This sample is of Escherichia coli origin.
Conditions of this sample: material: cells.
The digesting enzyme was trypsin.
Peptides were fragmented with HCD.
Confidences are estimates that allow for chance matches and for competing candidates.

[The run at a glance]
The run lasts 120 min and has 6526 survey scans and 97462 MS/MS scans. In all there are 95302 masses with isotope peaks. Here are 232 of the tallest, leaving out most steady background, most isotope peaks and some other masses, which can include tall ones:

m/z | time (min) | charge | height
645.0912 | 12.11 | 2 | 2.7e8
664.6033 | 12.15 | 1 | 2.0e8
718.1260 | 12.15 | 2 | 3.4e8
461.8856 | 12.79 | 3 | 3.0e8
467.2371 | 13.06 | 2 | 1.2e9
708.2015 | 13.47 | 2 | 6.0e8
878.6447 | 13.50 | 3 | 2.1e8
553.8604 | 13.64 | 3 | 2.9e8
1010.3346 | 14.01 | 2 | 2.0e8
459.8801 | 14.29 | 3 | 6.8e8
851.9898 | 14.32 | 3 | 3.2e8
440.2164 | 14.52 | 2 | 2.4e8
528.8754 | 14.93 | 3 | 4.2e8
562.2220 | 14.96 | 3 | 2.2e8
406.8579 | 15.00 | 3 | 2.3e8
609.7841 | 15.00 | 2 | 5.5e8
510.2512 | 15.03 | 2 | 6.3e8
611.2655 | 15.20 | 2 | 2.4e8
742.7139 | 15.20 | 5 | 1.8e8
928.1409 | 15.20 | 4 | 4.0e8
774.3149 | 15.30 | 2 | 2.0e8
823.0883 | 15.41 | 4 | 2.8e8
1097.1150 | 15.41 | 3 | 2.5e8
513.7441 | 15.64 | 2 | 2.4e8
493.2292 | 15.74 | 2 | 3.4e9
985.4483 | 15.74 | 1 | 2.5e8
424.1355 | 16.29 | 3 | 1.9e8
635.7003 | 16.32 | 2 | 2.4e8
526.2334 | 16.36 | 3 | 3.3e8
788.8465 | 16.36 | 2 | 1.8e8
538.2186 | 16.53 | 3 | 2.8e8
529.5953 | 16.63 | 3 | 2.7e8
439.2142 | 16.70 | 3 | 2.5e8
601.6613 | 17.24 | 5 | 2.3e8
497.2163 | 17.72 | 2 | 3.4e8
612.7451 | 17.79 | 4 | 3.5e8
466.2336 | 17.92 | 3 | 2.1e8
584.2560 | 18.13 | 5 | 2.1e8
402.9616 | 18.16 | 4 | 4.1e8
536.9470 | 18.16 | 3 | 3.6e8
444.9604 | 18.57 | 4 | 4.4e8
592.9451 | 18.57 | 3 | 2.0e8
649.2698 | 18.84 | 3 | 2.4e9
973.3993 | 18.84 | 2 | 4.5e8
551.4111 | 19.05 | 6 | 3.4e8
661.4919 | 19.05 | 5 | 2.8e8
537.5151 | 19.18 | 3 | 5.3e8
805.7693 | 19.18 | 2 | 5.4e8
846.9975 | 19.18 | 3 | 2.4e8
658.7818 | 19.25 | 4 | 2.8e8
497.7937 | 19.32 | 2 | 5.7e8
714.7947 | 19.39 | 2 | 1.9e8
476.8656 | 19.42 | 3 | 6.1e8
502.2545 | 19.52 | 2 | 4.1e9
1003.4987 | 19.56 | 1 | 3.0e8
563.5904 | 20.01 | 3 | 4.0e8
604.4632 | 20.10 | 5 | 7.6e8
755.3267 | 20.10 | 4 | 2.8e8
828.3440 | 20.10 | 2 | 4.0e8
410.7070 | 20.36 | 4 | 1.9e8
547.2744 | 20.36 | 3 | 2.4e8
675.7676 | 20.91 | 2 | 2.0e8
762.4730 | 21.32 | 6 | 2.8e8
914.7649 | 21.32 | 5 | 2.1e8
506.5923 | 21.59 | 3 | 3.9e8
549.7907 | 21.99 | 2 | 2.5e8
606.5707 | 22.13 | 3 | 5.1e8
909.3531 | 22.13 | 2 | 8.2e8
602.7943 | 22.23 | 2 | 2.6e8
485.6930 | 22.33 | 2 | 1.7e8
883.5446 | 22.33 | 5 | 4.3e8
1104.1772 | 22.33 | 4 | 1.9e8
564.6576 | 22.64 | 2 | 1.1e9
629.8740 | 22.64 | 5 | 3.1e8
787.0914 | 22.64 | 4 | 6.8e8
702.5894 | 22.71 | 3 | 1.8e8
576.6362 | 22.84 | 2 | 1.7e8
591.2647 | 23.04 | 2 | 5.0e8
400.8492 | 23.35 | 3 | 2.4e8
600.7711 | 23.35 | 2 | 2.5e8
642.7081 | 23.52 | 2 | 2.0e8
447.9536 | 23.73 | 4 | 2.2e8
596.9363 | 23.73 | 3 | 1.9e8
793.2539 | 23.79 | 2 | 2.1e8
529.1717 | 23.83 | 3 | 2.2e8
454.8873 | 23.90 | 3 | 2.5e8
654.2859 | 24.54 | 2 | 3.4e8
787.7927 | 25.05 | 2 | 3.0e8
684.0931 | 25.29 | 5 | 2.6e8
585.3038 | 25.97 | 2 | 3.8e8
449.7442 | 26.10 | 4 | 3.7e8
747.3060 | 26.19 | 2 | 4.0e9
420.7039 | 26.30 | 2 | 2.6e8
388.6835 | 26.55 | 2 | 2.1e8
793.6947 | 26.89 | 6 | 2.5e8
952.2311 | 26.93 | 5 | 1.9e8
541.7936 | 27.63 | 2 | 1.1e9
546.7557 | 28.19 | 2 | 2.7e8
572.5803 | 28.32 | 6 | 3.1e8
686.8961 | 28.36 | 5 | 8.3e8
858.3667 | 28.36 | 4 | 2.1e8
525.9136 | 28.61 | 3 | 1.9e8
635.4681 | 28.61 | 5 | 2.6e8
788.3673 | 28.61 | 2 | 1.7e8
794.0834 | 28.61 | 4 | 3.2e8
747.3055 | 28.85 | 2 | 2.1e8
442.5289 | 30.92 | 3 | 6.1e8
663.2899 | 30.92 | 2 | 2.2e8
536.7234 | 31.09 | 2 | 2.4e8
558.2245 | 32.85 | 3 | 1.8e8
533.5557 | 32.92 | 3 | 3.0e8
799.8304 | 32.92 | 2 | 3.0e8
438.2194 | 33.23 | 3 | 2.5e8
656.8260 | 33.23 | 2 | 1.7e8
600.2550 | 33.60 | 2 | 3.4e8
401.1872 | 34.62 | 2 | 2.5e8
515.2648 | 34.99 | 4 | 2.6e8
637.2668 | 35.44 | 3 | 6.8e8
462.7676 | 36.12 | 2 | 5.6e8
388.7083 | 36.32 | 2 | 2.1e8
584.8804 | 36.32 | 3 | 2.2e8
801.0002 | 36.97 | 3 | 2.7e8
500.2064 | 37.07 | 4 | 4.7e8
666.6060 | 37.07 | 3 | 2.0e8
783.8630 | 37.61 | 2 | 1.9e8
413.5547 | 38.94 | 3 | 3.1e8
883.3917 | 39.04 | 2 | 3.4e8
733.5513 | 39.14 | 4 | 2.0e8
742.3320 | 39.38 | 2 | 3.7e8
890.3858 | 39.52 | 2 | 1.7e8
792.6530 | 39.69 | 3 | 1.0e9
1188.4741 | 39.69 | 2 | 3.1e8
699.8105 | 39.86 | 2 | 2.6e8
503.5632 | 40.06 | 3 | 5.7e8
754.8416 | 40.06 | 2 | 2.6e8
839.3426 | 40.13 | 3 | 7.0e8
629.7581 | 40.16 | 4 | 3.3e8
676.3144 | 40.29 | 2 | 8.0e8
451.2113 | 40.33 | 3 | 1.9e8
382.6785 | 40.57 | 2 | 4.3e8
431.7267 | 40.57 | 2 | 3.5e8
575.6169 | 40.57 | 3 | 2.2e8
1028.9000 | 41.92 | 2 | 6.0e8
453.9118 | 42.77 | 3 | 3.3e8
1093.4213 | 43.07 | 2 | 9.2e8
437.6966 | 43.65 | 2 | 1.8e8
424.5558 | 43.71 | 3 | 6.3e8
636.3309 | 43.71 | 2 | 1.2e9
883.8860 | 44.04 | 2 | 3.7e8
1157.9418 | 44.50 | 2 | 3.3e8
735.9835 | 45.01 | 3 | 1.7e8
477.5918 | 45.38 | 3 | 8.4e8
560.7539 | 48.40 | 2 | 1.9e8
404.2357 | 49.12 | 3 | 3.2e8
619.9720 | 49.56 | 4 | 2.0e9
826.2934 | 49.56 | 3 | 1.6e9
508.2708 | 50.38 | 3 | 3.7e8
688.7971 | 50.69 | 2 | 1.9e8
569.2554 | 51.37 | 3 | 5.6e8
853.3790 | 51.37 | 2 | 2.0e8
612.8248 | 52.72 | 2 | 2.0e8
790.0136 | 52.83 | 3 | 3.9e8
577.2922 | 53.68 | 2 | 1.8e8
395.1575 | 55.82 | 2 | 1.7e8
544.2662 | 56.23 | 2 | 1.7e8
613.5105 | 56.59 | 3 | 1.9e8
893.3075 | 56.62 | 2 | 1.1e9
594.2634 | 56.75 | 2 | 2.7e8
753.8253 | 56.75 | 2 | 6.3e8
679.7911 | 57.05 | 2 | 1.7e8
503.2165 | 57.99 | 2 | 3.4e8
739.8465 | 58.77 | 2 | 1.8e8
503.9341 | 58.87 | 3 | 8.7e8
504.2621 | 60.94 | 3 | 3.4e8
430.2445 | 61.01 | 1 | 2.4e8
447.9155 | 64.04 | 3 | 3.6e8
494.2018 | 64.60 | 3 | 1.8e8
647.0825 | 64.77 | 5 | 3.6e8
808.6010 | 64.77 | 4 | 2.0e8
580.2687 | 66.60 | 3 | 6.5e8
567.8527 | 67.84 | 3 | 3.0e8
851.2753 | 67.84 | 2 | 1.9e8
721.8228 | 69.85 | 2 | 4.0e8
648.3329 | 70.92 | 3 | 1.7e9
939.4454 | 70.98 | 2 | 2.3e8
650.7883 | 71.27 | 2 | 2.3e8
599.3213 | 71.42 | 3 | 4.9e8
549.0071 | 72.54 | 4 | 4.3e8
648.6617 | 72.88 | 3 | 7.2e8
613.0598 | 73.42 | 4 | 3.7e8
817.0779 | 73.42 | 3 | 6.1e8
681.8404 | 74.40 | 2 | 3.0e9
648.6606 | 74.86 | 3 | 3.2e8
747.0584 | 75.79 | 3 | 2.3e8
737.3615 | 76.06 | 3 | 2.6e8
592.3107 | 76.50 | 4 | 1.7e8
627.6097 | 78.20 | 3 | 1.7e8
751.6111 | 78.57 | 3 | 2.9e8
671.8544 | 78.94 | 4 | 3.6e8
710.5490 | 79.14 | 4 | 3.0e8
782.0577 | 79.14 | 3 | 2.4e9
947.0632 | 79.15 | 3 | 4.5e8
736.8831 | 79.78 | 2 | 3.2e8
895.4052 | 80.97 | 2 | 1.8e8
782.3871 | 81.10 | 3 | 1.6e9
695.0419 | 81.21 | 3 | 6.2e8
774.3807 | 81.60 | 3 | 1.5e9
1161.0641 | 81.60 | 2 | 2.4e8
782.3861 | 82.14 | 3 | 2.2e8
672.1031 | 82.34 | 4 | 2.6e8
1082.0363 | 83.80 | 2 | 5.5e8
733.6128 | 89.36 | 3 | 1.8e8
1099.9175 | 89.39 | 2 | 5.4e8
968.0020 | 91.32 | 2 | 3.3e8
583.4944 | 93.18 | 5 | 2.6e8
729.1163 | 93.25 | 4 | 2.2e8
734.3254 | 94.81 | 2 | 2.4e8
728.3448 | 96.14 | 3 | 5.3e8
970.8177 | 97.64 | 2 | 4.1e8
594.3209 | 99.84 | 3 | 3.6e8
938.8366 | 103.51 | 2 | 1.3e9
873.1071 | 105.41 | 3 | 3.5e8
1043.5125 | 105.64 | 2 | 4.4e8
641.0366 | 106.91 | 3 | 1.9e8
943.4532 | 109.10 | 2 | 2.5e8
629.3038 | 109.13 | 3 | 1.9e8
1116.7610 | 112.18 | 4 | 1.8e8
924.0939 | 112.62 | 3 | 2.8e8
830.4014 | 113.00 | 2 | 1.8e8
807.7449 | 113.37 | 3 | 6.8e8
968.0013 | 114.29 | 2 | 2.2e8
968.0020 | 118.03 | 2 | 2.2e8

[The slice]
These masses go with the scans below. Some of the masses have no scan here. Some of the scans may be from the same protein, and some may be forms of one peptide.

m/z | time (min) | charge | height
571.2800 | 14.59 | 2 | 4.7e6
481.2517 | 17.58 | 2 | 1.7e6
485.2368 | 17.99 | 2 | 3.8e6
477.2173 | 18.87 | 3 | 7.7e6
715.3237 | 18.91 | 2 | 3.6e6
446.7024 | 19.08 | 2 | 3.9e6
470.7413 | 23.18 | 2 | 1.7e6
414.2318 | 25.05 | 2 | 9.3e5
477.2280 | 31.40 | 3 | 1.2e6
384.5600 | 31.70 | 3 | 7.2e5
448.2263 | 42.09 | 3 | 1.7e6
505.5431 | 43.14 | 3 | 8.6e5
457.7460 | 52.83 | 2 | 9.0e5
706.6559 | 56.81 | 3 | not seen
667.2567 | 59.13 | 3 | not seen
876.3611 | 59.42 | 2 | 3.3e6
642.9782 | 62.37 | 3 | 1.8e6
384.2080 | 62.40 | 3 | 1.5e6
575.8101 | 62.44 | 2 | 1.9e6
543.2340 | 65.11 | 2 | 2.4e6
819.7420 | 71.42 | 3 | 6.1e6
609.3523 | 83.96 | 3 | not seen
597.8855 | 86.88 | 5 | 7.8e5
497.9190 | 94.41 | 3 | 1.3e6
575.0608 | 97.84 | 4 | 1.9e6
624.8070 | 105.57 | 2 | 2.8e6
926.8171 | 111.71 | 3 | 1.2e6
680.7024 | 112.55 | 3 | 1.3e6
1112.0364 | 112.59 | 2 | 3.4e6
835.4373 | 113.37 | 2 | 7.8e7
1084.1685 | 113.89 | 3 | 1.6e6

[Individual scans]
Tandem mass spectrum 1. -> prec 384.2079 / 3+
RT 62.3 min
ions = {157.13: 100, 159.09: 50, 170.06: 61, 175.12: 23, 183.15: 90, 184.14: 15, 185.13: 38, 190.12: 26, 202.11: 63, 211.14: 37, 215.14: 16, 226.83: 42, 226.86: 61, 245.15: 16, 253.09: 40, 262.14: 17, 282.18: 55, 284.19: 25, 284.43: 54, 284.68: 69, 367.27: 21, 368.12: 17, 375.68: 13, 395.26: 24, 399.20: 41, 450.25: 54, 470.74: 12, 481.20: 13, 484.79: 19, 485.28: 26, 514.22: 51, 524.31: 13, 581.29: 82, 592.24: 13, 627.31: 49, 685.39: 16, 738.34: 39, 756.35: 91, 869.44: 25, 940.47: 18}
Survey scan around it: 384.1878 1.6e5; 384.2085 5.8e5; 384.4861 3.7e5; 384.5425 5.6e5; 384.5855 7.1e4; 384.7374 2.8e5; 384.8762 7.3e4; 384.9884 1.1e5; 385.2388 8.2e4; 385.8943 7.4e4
Peaks accounted for:
y6	756.35
a2	183.15
b3	282.18
y4	514.22
y5	627.31
y3	399.20
y6-H2O	738.34
b2	211.14
y7	869.44
b4	395.26
a4	367.27
y8	940.47
int(DHD)	368.12
y2	262.14
b5	524.31
int(LDHD)	481.20
y8(2+)	470.74
Proposed peptide: PLAIELDHDK
Confidence: secure, 99%
From: Large ribosomal subunit protein bL25 (rplY, P68919)

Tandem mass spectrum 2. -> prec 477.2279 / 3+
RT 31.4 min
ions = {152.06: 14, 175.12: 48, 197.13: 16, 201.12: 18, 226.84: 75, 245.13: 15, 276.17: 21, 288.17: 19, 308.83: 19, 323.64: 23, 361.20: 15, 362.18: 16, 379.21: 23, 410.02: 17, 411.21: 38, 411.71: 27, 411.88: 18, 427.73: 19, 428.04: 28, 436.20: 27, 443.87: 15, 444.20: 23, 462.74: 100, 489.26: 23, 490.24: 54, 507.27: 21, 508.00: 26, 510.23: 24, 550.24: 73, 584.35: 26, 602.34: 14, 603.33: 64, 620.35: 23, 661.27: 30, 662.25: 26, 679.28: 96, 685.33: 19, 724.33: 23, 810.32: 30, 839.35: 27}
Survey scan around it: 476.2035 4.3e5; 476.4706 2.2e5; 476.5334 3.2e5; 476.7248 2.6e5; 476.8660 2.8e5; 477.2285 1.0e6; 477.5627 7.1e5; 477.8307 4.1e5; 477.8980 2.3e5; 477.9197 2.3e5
Peaks accounted for:
y5	679.28
y4	550.24
b5-NH3	603.33
b4-NH3	490.24
y1	175.12
y6	810.32
y5-H2O	661.27
y3	436.20
y5-NH3	662.25
b3	379.21
b5	620.35
b4-H2O	489.26
y2	276.17
b4	507.27
b3-NH3	362.18
b4-H2O(2+)	245.13
b3-H2O	361.20
b5-H2O	602.34
Proposed peptide: QIHQLMENC[+57.0215]TR
Confidence: secure, 99%
From: DNA polymerase I (polA, P00582)

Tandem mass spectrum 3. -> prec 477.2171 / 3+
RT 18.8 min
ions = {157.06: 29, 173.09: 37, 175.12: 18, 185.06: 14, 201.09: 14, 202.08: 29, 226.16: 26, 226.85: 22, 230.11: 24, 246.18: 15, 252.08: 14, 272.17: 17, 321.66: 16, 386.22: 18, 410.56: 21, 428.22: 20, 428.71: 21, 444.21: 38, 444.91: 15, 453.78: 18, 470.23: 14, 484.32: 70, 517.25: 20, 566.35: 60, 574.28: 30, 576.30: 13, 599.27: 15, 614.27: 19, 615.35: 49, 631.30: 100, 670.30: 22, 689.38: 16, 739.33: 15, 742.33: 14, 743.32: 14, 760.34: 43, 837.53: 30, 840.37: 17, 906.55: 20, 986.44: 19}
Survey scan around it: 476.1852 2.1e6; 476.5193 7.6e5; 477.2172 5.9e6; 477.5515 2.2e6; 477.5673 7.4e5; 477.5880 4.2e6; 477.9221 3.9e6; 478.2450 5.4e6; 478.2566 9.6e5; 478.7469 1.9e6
Peaks accounted for:
y6	631.30
y7	760.34
b4	444.21
a2	173.09
y5	574.28
y2	230.11
b6	670.30
y4	517.25
y6-NH3	614.27
y9	986.44
y3	386.22
int(EKDP)	470.23
y7-NH3	743.32
b2	201.09
y7-H2O	742.33
Proposed peptide: AEKDPEEGGMRPN
Confidence: secure, 99%
From: DNA topoisomerase 1 (topA, P06612)

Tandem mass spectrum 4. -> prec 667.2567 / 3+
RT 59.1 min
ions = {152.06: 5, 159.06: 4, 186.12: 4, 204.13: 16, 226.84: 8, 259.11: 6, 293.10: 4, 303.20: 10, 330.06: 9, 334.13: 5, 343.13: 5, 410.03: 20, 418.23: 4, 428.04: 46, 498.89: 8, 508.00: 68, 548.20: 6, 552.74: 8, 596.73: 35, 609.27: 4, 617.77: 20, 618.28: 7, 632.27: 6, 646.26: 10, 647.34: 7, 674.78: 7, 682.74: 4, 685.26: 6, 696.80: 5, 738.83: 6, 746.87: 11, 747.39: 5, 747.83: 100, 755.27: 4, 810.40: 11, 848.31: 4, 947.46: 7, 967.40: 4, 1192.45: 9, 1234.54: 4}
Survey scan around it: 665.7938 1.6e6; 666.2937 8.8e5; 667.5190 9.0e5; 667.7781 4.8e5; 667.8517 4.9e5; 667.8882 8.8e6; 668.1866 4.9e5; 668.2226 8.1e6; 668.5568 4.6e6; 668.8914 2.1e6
Peaks accounted for: -
Proposed peptide: unassigned

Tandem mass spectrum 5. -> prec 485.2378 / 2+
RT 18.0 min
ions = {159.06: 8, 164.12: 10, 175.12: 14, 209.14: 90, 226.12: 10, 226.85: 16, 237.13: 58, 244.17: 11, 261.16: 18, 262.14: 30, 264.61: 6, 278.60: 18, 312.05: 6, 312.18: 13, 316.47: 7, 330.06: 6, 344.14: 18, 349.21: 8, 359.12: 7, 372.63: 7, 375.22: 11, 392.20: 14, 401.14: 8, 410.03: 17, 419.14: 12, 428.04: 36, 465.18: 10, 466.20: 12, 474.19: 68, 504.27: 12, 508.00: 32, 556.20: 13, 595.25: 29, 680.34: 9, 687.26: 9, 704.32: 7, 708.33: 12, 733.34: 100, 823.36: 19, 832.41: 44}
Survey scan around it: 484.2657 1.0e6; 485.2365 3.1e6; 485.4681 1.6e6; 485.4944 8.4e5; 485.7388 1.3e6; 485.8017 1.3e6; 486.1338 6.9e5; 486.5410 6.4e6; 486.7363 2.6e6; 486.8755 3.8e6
Peaks accounted for:
y7	733.34
a2	209.14
b2	237.13
y8	832.41
y2	262.14
b6	595.25
b8	823.36
b5	466.20
y4	504.27
b7	708.33
y3	375.22
a7	680.34
int(GGDE)	359.12
Proposed peptide: HVGGDELDK
Confidence: secure, 99%
From: Phosphate-specific transport system accessory protein PhoU (phoU, P0A9K7)

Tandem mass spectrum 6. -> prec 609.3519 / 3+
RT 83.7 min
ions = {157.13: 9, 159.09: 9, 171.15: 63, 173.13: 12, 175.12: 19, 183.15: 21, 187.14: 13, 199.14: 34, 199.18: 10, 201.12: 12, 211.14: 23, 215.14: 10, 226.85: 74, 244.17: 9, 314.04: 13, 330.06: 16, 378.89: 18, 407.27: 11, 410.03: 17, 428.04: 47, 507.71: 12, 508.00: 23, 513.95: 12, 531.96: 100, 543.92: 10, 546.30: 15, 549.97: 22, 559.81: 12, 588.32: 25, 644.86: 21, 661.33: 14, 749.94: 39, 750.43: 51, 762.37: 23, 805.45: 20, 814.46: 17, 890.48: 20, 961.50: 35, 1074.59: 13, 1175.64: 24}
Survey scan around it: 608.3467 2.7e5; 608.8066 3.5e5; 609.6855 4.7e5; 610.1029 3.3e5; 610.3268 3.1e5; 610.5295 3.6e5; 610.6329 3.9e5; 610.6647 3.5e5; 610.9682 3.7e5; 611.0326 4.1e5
Peaks accounted for:
a2	171.15
y14(2+) 13C	750.43
y14(2+)	749.94
y9	961.50
b2	199.14
y11(2+)	588.32
y11	1175.64
y7	762.37
int(PL)	211.14
y12(2+)	644.86
int(PL-CO)	183.15
y8	890.48
y15-H2O(2+)	805.45
y1	175.12
y15(2+)	814.46
y5	546.30
y6	661.33
int(IT-CO)	187.14
y10	1074.59
int(IT)	215.14
Proposed peptide: VVEPLITLAKTDSVANR
Confidence: secure, 99%
From: Large ribosomal subunit protein bL17 (rplQ, P0AG46)

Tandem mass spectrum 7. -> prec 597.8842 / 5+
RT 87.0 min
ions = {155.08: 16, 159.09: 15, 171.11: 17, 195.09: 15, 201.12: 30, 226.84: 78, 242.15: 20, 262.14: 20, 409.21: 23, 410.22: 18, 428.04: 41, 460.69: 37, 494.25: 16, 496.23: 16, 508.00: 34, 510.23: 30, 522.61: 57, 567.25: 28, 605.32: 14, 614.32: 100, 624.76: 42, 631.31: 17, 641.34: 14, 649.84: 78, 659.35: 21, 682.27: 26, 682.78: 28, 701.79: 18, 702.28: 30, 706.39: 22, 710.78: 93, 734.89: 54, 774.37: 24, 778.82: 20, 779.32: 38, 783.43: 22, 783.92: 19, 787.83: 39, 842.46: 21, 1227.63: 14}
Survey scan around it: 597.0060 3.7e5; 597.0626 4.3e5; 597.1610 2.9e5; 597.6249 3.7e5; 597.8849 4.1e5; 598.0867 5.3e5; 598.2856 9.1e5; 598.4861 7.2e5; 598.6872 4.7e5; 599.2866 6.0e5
Peaks accounted for:
y10(2+)	614.32
b12(2+)	710.78
y11(2+)	649.84
y14(3+)	522.61
y13(2+)	734.89
b10(2+)	624.76
b14(2+)	787.83
b14-NH3(2+)	779.32
b7(2+)	460.69
b8(2+)	510.23
b12-NH3(2+)	702.28
b11(2+) 13C	682.78
b9(2+)	567.25
b11(2+)	682.27
y6	774.37
y3	409.21
y12(2+)	706.39
y14(2+)	783.43
y5	659.35
y2	262.14
b14-H2O(2+)	778.82
int(GIA)	242.15
b12-H2O(2+)	701.79
int(GI)	171.11
b5	631.31
int(GP)	155.08
b4	494.25
immonium W	159.09
b2	195.09
y10	1227.63
y10-H2O(2+)	605.32
y5-H2O	641.34
Proposed peptide: HGWLHC[+57.0215]EVNDDGPGIAPDKIDHIFDK
Confidence: secure, 99%
From: Sensor histidine kinase DcuS (dcuS, P0AEC9)

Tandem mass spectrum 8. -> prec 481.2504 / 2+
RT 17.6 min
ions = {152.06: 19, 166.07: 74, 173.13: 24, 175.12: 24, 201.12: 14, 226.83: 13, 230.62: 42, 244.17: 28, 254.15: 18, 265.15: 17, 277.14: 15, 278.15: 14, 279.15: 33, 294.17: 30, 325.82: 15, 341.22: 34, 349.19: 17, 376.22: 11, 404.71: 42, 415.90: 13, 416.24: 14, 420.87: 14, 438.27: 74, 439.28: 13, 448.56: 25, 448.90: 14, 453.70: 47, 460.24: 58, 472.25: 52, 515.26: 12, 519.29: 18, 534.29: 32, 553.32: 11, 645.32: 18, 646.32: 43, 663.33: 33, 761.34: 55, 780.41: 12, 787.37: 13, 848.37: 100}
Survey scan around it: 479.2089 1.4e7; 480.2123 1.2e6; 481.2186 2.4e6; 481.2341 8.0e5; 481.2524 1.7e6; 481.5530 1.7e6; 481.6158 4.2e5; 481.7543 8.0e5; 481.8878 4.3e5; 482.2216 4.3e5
Peaks accounted for:
prec-H2O(2+)	472.25
y6-NH3	646.32
y6	663.33
y5	534.29
y6-H2O	645.32
y3	376.22
Proposed peptide: QGIESATQK
Confidence: probable, 90%
From: Nucleotide-binding protein YajQ (yajQ, P0A8E9)

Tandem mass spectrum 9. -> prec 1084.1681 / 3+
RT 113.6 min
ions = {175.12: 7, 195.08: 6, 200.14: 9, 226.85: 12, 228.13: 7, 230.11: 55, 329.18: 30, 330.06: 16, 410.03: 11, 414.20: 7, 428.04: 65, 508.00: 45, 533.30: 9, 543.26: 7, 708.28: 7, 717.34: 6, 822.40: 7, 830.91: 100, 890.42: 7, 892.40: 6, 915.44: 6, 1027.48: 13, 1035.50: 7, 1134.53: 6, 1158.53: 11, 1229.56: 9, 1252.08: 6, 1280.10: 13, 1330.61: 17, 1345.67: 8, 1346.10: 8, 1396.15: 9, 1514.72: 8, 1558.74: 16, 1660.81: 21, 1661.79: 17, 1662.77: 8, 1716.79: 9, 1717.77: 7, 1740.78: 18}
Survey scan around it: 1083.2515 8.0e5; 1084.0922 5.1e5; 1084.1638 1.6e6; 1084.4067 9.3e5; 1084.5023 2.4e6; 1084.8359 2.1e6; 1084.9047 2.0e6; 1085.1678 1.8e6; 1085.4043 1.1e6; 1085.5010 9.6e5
Peaks accounted for:
b2	230.11
b3	329.18
y12	1330.61
y24(2+)	1280.10
y9	1027.48
y10	1158.53
y2-H2O	200.14
y26(2+)	1396.15
y16	1716.79
y11	1229.56
y5	533.30
y14	1514.72
y8	890.42
b5-H2O	543.26
y17(2+)	915.44
Proposed peptide: TQVMTMGGMVEQQLSDAITAMHNQDSDLAK
Confidence: probable, 90%
From: Phosphate-specific transport system accessory protein PhoU (phoU, P0A9K7)

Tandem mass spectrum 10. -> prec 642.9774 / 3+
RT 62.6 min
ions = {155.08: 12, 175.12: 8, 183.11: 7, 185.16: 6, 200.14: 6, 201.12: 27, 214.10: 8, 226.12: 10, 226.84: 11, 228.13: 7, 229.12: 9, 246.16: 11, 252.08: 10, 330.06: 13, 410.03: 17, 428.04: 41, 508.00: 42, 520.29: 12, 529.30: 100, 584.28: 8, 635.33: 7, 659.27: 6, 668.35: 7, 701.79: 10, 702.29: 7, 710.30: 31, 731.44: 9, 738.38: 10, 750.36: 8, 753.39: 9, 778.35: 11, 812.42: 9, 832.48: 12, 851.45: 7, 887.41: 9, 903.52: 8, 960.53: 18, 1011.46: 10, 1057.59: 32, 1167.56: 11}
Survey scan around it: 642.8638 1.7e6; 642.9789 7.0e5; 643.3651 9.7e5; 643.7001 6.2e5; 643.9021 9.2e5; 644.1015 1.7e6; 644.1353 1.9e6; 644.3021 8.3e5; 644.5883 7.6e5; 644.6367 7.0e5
Peaks accounted for:
a2	201.12
y2	246.16
y11	1167.56
y9	1011.46
b2	229.12
y1	175.12
y11(2+)	584.28
y6	668.35
Proposed peptide: DLTTDTIGVNNDGHLDAR
Confidence: probable, 90%

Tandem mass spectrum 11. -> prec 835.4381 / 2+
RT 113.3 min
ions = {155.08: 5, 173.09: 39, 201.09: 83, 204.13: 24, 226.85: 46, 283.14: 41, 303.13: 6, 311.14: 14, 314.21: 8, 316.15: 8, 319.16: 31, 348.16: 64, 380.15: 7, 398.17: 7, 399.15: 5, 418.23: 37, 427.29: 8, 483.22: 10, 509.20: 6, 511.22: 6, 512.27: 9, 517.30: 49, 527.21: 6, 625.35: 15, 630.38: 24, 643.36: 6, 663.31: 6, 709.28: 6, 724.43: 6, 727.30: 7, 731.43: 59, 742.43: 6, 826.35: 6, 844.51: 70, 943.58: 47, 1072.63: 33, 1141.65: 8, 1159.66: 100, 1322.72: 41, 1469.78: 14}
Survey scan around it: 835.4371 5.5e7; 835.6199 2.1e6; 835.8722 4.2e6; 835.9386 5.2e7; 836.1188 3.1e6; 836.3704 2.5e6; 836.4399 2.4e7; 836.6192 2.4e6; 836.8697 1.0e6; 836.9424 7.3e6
Peaks accounted for:
y11	1159.66
b2	201.09
y8	844.51
b3	348.16
y7	731.43
y5	517.30
y9	943.58
y12	1322.72
int(FY-CO)	283.14
a2	173.09
y4	418.23
y10	1072.63
y3	319.16
y6	630.38
y2	204.13
int(FY)	311.14
y13	1469.78
a4	483.22
y11-H2O	1141.65
int(VLT)	314.21
int(SEV)	316.15
int(VLTI)	427.29
b6	727.30
int(FYS)	398.17
b4	511.22
b6-H2O	709.28
int(EFYS)	527.21
Proposed peptide: AEFYSEVLTIVVDGK
Confidence: secure, 99%
From: Large ribosomal subunit protein bL25 (rplY, P68919)

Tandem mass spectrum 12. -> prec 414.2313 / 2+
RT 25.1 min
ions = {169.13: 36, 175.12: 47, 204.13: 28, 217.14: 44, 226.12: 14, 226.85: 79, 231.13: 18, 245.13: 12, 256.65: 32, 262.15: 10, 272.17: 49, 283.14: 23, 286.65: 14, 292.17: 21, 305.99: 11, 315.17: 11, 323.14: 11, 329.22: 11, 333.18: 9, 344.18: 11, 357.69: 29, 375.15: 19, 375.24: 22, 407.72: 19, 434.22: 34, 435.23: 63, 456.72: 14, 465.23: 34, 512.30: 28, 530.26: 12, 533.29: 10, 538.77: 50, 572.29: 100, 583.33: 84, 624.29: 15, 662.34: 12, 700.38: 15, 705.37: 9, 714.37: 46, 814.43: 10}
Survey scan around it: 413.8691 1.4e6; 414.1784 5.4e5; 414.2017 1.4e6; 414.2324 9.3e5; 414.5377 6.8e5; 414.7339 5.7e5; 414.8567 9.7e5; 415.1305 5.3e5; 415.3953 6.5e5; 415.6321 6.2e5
Peaks accounted for:
y5	583.33
y1	175.12
y6	714.37
a2	217.14
y4(2+)	256.65
y6(2+)	357.69
y4	512.30
y3	375.24
y5(2+)	292.17
b2	245.13
y2	262.15
Proposed peptide: IMAHLSR
Confidence: secure, 99%
From: DNA polymerase I (polA, P00582)
Looks chimeric with: YFDNKHYPR, 3+, precursor 413.87. Ions: y2 272.17, y3 435.23, y4 572.29, y5 700.38, y6 814.43

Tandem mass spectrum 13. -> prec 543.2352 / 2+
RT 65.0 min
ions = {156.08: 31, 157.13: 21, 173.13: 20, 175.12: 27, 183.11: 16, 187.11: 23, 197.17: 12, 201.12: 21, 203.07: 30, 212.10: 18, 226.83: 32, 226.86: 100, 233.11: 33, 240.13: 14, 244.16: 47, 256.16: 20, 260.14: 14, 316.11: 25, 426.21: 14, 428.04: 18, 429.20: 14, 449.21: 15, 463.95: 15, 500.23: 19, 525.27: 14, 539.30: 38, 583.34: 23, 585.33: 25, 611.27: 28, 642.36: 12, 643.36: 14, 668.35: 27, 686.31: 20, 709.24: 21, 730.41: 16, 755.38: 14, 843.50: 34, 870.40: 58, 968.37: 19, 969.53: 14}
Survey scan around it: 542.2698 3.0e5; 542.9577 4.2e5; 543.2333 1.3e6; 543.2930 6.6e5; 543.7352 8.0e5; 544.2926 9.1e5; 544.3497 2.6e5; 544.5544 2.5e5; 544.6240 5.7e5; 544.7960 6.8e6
Peaks accounted for:
y1	156.08
y2	316.11
y5	686.31
y4	500.23
y7(2+)	449.21
Proposed peptide: MGPNWAIC[+57.0215]H
Confidence: probable, 90%

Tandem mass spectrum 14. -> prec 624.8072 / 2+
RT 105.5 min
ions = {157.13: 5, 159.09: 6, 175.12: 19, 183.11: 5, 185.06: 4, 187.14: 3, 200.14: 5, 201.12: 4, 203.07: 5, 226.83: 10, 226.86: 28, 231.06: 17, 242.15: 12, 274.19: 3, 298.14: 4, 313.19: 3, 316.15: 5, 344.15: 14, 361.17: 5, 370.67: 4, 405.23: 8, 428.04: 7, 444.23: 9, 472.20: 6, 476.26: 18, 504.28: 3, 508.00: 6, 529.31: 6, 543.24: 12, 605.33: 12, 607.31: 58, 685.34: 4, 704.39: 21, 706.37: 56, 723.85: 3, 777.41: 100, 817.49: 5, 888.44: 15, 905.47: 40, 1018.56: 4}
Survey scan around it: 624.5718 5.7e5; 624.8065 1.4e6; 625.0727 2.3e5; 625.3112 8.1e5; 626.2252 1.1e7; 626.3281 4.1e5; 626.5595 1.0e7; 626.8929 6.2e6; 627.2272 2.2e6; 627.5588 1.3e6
Peaks accounted for:
y7	777.41
y5	607.31
y6	706.37
y8	905.47
y1	175.12
y4	476.26
b2	231.06
y8-NH3	888.44
b3	344.15
b5	543.24
int(LQ)	242.15
y3	405.23
b4	472.20
a2	203.07
a3	316.15
y9	1018.56
int(LQA)	313.19
y2	274.19
Proposed peptide: DDLQAVMAMVR
Confidence: secure, 99%
From: Nucleotide-binding protein YajQ (yajQ, P0A8E9)

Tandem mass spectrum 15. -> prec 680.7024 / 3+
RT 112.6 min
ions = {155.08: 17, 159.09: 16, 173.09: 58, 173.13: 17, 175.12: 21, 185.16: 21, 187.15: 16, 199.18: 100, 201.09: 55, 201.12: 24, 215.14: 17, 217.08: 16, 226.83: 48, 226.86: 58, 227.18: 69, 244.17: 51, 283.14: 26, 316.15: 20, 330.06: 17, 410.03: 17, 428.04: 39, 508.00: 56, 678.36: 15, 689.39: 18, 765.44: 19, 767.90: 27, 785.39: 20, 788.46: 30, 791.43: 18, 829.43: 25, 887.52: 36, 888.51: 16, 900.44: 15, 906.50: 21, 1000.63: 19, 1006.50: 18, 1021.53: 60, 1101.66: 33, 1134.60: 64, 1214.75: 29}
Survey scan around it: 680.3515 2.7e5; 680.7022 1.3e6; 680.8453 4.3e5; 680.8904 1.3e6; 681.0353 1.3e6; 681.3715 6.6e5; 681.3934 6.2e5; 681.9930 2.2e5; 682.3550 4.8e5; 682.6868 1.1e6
Against scan 11, this peptide measures about 370.22 Da heavier. Shared peaks include that scan's b2. Shifted by that mass: scan 11's y3 to 689.39 (y6 here), y4 to 788.46 (y7 here), y5 to 887.52 (y8 here), y7 to 1101.66 (y10 here), y8 to 1214.75 (y11 here).
Peaks accounted for:
a2	173.09
b2	201.09
y8	887.52
y10	1101.66
y7	788.46
y11	1214.75
int(SEV)	316.15
y14(2+)	765.44
y6	689.39
Proposed peptide: AEFYSEVLTIVVDGKEIK
Confidence: probable, 90%
From: Large ribosomal subunit protein bL25 (rplY, P68919)

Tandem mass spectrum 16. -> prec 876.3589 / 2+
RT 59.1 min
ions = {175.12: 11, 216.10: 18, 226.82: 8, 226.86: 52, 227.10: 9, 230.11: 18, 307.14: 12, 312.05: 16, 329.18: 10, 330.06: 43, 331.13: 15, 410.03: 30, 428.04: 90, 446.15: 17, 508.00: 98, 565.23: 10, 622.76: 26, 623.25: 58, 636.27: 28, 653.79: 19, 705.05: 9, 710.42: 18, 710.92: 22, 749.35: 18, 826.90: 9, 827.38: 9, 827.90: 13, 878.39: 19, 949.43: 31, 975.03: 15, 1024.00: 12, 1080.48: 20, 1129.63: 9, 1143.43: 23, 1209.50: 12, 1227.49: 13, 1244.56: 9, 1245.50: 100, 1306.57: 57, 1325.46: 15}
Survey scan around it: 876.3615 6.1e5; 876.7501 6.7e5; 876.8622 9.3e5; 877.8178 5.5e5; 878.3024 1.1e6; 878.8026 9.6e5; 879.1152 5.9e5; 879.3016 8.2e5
Peaks accounted for:
y11	1306.57
y8	949.43
y5	636.27
y9	1080.48
y11(2+)	653.79
y7	878.39
b3	216.10
y6	749.35
b5	446.15
b4	331.13
y2	307.14
y10	1209.50
y4	565.23
Proposed peptide: SGADDPEMAEIAEEC[+57.0215]K
Confidence: secure, 99%
From: Ribonucleoside-diphosphate reductase 1 subunit beta (nrdB, P69925)

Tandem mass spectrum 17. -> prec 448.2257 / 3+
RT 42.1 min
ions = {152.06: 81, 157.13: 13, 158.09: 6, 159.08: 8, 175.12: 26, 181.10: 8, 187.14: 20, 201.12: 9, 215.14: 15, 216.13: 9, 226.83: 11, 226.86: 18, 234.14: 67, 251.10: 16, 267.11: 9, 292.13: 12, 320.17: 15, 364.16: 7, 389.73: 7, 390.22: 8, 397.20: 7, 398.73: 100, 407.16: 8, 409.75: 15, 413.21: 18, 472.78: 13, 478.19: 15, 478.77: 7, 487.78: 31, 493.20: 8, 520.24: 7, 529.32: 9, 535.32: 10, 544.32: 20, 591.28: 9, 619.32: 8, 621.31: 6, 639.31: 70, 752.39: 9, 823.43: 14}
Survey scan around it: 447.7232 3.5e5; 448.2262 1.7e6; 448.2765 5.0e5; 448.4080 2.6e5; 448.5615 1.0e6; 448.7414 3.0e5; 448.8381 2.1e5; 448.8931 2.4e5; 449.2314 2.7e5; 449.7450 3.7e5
Peaks accounted for:
y5	639.31
y3	413.21
y7	823.43
b5	591.28
y6	752.39
a2	201.12
b4	520.24
Proposed peptide: IDYQALPEHEK
Confidence: probable, 90%
From: Ribonucleoside-diphosphate reductase 1 subunit beta (nrdB, P69925)

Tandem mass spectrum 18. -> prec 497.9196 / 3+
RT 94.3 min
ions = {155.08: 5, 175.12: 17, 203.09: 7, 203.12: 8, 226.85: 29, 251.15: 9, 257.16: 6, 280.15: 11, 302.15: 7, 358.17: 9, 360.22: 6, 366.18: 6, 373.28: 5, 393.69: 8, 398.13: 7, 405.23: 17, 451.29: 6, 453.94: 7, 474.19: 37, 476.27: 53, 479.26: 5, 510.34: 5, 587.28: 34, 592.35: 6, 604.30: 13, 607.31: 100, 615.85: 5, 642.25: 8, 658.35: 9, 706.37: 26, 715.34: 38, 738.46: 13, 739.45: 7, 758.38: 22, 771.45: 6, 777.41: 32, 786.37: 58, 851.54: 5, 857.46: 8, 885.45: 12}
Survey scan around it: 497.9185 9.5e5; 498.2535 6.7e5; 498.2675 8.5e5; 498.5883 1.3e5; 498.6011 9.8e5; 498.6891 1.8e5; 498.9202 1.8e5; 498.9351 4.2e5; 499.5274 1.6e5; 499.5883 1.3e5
Against scan 14, this peptide measures about 243.14 Da heavier. Recurring here: scan 14's y1, y3, y4, y5, y6 and y7. Moved by the same mass: scan 14's b2 to 474.19 (b4 here), b3 to 587.28 (b5 here), b4 to 715.34 (b6 here), b5 to 786.37 (b7 here).
Peaks accounted for:
y5	607.31
b7	786.37
y4	476.27
b6	715.34
b4	474.19
b5	587.28
y7	777.41
y6	706.37
a7	758.38
y3	405.23
y1	175.12
b8	885.45
b6(2+)	358.17
b7(2+)	393.69
int(AVM)	302.15
int(MA)	203.09
y2-NH3	257.16
Proposed peptide: SRDDLQAVMAMVR
Confidence: secure, 99%
From: Nucleotide-binding protein YajQ (yajQ, P0A8E9)

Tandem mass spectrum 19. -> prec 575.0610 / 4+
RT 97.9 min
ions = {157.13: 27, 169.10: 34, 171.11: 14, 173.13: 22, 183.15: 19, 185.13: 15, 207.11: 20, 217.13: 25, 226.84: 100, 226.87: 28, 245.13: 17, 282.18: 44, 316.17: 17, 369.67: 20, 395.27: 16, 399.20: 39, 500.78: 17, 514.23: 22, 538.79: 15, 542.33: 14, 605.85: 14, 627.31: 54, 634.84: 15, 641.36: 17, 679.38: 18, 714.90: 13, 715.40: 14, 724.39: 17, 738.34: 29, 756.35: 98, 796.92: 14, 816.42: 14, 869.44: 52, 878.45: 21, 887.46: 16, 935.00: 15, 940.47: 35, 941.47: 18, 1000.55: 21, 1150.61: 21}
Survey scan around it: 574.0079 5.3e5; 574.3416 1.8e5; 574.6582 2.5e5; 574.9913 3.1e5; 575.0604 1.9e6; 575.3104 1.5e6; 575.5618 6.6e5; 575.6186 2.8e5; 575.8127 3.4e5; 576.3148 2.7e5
Against scan 1, the neutral mass is about 1146.61 Da heavier. Recurring here: that scan's y3, y4, y5, y6, y7 and y8.
Peaks accounted for:
y6	756.35
y5	627.31
y7	869.44
int(PAI)	282.18
y3	399.20
y8	940.47
int(PA)	169.10
y6-H2O	738.34
int(AI-CO)	157.13
a2	217.13
y4	514.23
y10	1150.61
y16(2+)	878.45
y6-H2O(2+)	369.67
b13(2+)	679.38
b2	245.13
b3	316.17
int(PAII)	395.27
int(AI)	185.13
b10(2+)	538.79
y17(2+)	935.00
y15(2+)	796.92
b5	542.33
b14(2+) 13C	715.40
b14(2+)	714.90
Proposed peptide: FPAIIYGGKEAPLAIELDHDK
Confidence: secure, 99%
From: Large ribosomal subunit protein bL25 (rplY, P68919)

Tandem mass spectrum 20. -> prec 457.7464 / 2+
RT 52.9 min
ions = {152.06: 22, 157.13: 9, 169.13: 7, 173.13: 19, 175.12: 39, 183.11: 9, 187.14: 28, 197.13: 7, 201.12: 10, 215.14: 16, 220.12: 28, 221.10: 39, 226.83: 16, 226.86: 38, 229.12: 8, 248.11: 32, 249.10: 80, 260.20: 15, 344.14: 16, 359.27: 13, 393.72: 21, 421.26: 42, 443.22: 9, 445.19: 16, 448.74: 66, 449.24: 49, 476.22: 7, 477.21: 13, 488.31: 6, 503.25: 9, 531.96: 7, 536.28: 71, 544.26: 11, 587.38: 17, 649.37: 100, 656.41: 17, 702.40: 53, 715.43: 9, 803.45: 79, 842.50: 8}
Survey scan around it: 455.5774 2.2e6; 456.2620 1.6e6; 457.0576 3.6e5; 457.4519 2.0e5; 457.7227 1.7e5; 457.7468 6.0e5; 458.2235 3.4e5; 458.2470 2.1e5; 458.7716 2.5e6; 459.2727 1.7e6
Peaks accounted for:
y5	649.37
b2-NH3	249.10
y4	536.28
prec-H2O(2+)	448.74
prec-NH3(2+)	449.24
y3	421.26
y1	175.12
b2-H2O	248.11
y6(2+)	393.72
b4-NH3	477.21
int(ID-CO)	201.12
int(ID)	229.12
b4-H2O	476.22
Proposed peptide: QHIDFVR
Confidence: secure, 99%
From: Large ribosomal subunit protein bL25 (rplY, P68919)

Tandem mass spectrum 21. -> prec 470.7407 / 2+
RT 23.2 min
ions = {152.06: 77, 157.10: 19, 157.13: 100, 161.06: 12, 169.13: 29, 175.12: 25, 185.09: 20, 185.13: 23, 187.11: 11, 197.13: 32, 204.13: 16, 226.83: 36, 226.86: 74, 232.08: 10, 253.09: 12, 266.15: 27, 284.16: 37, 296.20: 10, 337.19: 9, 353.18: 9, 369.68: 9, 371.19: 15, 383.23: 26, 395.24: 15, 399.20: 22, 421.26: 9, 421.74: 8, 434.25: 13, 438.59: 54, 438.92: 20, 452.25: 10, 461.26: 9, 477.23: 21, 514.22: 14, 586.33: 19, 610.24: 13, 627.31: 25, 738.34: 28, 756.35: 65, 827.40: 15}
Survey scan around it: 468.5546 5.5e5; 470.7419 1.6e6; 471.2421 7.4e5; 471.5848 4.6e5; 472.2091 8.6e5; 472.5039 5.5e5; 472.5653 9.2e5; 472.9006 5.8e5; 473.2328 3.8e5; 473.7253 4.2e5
Against scan 1, this peptide measures about 210.14 Da lighter. Shared peaks include scan 1's y3, y4, y5 and y6. Shifted by that mass: that scan's b4 to 185.13 (b2 here).
Peaks accounted for:
a2	157.13
y6	756.35
y6-H2O	738.34
y5	627.31
b2	185.13
y3	399.20
y4	514.22
y6-H2O(2+)	369.68
Proposed peptide: AIELDHDK
Confidence: secure, 98%
From: Large ribosomal subunit protein bL25 (rplY, P68919)

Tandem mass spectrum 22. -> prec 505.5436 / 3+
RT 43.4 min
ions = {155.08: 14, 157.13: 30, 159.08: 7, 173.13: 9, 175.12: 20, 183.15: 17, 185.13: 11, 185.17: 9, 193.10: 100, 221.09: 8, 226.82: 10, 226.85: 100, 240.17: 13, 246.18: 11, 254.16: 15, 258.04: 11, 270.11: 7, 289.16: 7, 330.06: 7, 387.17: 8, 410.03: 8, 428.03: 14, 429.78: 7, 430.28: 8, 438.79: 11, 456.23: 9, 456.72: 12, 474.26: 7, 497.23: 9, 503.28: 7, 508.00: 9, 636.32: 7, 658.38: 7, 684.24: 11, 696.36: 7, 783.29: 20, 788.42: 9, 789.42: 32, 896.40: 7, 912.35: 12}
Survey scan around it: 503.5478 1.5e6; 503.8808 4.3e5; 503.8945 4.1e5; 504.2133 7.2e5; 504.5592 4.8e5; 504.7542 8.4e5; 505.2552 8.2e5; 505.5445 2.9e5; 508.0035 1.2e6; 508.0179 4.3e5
Peaks accounted for: -
Proposed peptide: no peptide assigned

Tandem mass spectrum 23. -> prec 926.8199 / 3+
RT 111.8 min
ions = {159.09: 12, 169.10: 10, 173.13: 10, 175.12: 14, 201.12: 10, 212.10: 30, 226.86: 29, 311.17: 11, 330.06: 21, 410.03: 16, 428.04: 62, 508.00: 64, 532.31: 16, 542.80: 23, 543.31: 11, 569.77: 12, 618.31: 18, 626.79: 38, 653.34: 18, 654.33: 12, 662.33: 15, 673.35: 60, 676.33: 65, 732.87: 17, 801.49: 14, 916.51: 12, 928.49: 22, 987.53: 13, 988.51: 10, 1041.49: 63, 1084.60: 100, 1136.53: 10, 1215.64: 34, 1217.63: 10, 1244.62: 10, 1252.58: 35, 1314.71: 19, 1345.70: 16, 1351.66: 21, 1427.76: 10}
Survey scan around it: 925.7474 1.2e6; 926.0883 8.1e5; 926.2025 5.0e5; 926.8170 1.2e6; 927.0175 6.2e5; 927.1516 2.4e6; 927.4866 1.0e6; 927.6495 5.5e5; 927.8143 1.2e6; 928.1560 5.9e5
Peaks accounted for:
y11	1084.60
b12(2+)	676.33
b9	1041.49
b11(2+)	626.79
b11	1252.58
y12	1215.64
int(PN)	212.10
y11(2+)	542.80
b12	1351.66
y13	1314.71
b13(2+)	732.87
y5	532.31
y8	801.49
b10(2+)	569.77
y9	916.51
int(PNV)	311.17
int(IS-CO)	173.13
int(IS)	201.12
int(PA)	169.10
Proposed peptide: DEVRPIDTDPNVLVMPADGVISQLGK
Confidence: probable, 90%
From: Phosphatidylserine decarboxylase proenzyme (psd, P0A8K3)

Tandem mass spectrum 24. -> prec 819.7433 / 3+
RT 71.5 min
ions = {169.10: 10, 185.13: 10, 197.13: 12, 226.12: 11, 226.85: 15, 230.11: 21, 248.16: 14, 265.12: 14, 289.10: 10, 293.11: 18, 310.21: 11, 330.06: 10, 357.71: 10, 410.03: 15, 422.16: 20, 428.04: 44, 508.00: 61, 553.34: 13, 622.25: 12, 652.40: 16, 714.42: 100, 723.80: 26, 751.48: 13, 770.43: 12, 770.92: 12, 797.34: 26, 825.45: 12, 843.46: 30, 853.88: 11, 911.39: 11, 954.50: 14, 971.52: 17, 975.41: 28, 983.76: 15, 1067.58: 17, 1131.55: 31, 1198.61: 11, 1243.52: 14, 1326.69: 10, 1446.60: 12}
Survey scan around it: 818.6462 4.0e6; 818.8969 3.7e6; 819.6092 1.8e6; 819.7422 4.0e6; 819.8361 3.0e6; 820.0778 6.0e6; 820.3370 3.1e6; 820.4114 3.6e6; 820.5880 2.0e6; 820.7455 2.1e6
Peaks accounted for:
y7	714.42
y10	1131.55
y8	843.46
b11	1067.58
y9	971.52
b6	652.40
y2	248.16
b7	751.48
b5	553.34
int(PV)	197.13
y8-H2O	825.45
b12	1198.61
int(PVI)	310.21
b2-H2O	226.12
y16(2+)	853.88
int(QC[+57.0215])	289.10
int(PA)	169.10
int(AL)	185.13
b13	1326.69
y7(2+)	357.71
Proposed peptide: DKPVIVVDGSGMQC[+57.0215]QEPANALTK
Confidence: probable, 90%
From: Uncharacterized protein YibN (yibN, P0AG29)

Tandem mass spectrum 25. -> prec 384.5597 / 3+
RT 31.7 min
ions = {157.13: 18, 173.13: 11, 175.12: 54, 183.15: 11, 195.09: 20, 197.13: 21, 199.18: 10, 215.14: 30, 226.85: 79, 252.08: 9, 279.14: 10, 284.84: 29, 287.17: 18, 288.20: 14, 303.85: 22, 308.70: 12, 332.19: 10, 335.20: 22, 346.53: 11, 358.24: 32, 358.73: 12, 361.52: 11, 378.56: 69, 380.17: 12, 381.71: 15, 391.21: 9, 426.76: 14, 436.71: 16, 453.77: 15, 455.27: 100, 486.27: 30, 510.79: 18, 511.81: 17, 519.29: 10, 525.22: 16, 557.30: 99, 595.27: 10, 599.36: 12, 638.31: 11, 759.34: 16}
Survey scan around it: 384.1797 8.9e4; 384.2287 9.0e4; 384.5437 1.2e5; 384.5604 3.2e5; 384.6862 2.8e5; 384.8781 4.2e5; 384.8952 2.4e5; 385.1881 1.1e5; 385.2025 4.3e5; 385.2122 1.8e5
Peaks accounted for: -
Proposed peptide: no confident match

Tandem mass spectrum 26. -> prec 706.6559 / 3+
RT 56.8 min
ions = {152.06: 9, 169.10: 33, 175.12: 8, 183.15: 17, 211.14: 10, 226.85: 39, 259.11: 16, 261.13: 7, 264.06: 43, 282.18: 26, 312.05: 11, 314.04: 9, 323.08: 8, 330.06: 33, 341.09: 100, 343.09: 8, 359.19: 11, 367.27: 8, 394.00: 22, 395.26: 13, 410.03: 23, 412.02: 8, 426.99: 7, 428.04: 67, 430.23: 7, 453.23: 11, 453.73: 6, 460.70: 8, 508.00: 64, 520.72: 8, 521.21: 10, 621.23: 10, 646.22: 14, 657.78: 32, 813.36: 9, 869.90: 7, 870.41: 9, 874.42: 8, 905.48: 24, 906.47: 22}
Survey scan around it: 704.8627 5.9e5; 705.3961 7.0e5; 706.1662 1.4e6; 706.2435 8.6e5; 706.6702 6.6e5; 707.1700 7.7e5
Peaks accounted for:
y3	359.19
b7(2+)	460.70
y4	430.23
Proposed peptide: HGWLHC[+57.0215]EVNDDGPGIAPDK picked at isotope +1
Confidence: uncertain, 55%
From: Sensor histidine kinase DcuS (dcuS, P0AEC9), if the peptide is right

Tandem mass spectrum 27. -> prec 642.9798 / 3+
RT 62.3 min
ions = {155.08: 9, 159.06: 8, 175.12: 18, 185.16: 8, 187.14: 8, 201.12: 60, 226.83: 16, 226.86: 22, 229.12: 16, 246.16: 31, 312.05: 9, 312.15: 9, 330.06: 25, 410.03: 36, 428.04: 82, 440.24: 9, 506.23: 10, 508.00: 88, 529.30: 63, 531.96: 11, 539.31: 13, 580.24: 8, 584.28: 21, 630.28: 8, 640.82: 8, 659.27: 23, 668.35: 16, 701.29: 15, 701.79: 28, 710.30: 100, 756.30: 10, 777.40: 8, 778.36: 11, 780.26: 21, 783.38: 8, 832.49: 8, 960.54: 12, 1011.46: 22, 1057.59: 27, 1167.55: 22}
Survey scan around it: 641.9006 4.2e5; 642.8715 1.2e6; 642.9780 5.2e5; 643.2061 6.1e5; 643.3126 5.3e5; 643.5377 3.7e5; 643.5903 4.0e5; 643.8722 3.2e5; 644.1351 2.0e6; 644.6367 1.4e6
Same precursor as scan 10 and at about the same time. The peaks in common include scan 10's b2, y1, y2, y6, y9, y11 and y11(2+).
Peaks accounted for:
a2	201.12
y2	246.16
y11	1167.55
y9	1011.46
y11(2+)	584.28
y1	175.12
b2	229.12
y6	668.35
y9(2+)	506.23
b3-H2O	312.15
y12(2+)	640.82
y7	783.38
Proposed peptide: DLTTDTIGVNNDGHLDAR
Confidence: probable, 90%

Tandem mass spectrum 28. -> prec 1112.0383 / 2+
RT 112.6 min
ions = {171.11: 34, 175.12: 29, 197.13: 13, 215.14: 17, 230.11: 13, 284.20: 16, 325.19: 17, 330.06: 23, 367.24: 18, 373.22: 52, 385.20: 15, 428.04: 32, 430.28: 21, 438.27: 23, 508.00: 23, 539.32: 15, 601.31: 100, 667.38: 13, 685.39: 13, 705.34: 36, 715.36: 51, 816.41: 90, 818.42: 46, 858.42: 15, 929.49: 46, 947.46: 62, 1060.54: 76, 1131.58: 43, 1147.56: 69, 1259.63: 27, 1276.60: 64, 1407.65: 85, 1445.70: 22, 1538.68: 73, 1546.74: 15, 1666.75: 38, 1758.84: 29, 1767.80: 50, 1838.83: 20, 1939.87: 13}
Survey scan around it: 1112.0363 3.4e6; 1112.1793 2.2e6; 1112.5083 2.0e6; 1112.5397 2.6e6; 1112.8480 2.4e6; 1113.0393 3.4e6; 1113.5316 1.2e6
Peaks accounted for:
y5	601.31
y7	816.41
y9	1060.54
y13	1538.68
y10	1147.56
y11	1276.60
b9	947.46
y3	373.22
y6	715.36
y15	1767.80
y8	929.49
y14	1666.75
b2	171.11
y1	175.12
b5-H2O	438.27
y16	1838.83
b4-H2O	367.24
int(IT)	215.14
b3	284.20
b6-H2O	539.32
y17	1939.87
b7	685.39
int(IT-H2O)	197.13
b7-H2O	667.38
int(TQ)	230.11
Proposed peptide: AVITATQMMESMITNPMPTR
Confidence: secure, 99%
From: Pyruvate kinase II (pykA, P21599)

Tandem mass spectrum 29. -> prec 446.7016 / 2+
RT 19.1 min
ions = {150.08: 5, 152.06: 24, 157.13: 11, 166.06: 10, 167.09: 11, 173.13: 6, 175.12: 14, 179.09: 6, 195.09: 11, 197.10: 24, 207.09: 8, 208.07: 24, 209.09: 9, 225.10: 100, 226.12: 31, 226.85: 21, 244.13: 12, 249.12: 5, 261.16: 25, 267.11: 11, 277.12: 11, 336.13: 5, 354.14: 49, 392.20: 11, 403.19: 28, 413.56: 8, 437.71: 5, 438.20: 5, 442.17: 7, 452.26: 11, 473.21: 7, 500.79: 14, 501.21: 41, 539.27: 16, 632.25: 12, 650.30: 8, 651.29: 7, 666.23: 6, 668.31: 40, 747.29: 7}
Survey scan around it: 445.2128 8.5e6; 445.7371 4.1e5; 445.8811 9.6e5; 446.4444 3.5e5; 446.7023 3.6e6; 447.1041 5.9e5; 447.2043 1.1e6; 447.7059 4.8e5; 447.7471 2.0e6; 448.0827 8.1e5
Peaks accounted for:
b2	225.10
b3	354.14
b4	501.21
y5	668.31
y6(2+)	403.19
y2	261.16
a2	197.10
y4	539.27
y2-NH3	244.13
b5	632.25
int(HE)	267.11
y3	392.20
int(EF)	277.12
y5-H2O	650.30
b2-H2O	207.09
a4	473.21
int(EF-CO)	249.12
b3-H2O	336.13
Proposed peptide: SHEFMNK
Confidence: secure, 99%
From: Sensor histidine kinase DcuS (dcuS, P0AEC9)

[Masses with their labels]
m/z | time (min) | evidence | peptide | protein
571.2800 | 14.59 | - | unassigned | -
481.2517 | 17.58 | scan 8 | QGIESATQK | yajQ
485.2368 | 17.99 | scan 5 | HVGGDELDK | phoU
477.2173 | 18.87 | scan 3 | AEKDPEEGGMRPN | topA
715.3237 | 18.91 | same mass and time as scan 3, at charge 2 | AEKDPEEGGMRPN | topA
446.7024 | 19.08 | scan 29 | SHEFMNK | dcuS
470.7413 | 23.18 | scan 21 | AIELDHDK | rplY
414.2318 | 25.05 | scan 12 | IMAHLSR | polA
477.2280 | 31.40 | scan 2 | QIHQLMENC[+57.0215]TR | polA
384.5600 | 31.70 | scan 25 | unassigned | -
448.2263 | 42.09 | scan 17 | IDYQALPEHEK | nrdB
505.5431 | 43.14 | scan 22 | unassigned | -
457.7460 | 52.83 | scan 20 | QHIDFVR | rplY
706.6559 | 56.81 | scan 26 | HGWLHC[+57.0215]EVNDDGPGIAPDK picked at isotope +1 (uncertain) | dcuS, if the peptide is right
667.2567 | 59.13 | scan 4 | unassigned | -
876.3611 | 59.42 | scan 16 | SGADDPEMAEIAEEC[+57.0215]K | nrdB
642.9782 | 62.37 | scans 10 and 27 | DLTTDTIGVNNDGHLDAR | -
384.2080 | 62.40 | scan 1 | PLAIELDHDK | rplY
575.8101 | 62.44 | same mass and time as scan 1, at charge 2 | PLAIELDHDK | rplY
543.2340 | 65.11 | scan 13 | MGPNWAIC[+57.0215]H | -
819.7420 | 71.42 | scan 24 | DKPVIVVDGSGMQC[+57.0215]QEPANALTK | yibN
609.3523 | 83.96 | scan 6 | VVEPLITLAKTDSVANR | rplQ
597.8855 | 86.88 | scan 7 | HGWLHC[+57.0215]EVNDDGPGIAPDKIDHIFDK | dcuS
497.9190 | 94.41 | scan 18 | SRDDLQAVMAMVR | yajQ
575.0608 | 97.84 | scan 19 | FPAIIYGGKEAPLAIELDHDK | rplY
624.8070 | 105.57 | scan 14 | DDLQAVMAMVR | yajQ
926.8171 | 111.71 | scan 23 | DEVRPIDTDPNVLVMPADGVISQLGK | psd
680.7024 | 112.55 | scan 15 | AEFYSEVLTIVVDGKEIK | rplY
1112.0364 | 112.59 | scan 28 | AVITATQMMESMITNPMPTR | pykA
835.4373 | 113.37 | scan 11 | AEFYSEVLTIVVDGK | rplY
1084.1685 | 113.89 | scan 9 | TQVMTMGGMVEQQLSDAITAMHNQDSDLAK | phoU

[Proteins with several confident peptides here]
- Scans 1, 11, 15, 19, 20 and 21: 6 peptides of Large ribosomal subunit protein bL25 (rplY, P68919). These scans cover residues 26-46, 54-71 and 87-93 of its 94 residues.
- Scans 2 and 12: 2 peptides of DNA polymerase I (polA, P00582). These scans cover residues 713-719 and 899-909 of its 928 residues.
- Scans 5 and 9: 2 peptides of Phosphate-specific transport system accessory protein PhoU (phoU, P0A9K7). These scans cover residues 23-52 and 224-232 of its 241 residues.
- Scans 7 and 29: 2 peptides of Sensor histidine kinase DcuS (dcuS, P0AEC9). These scans cover residues 348-354 and 466-491 of its 543 residues. Scan 26 may belong here too.
- Scans 8, 14 and 18: 3 peptides of Nucleotide-binding protein YajQ (yajQ, P0A8E9). These scans cover residues 100-108 and 136-148 of its 163 residues.
- Scans 16 and 17: 2 peptides of Ribonucleoside-diphosphate reductase 1 subunit beta (nrdB, P69925). These scans cover residues 61-71 and 255-270 of its 376 residues.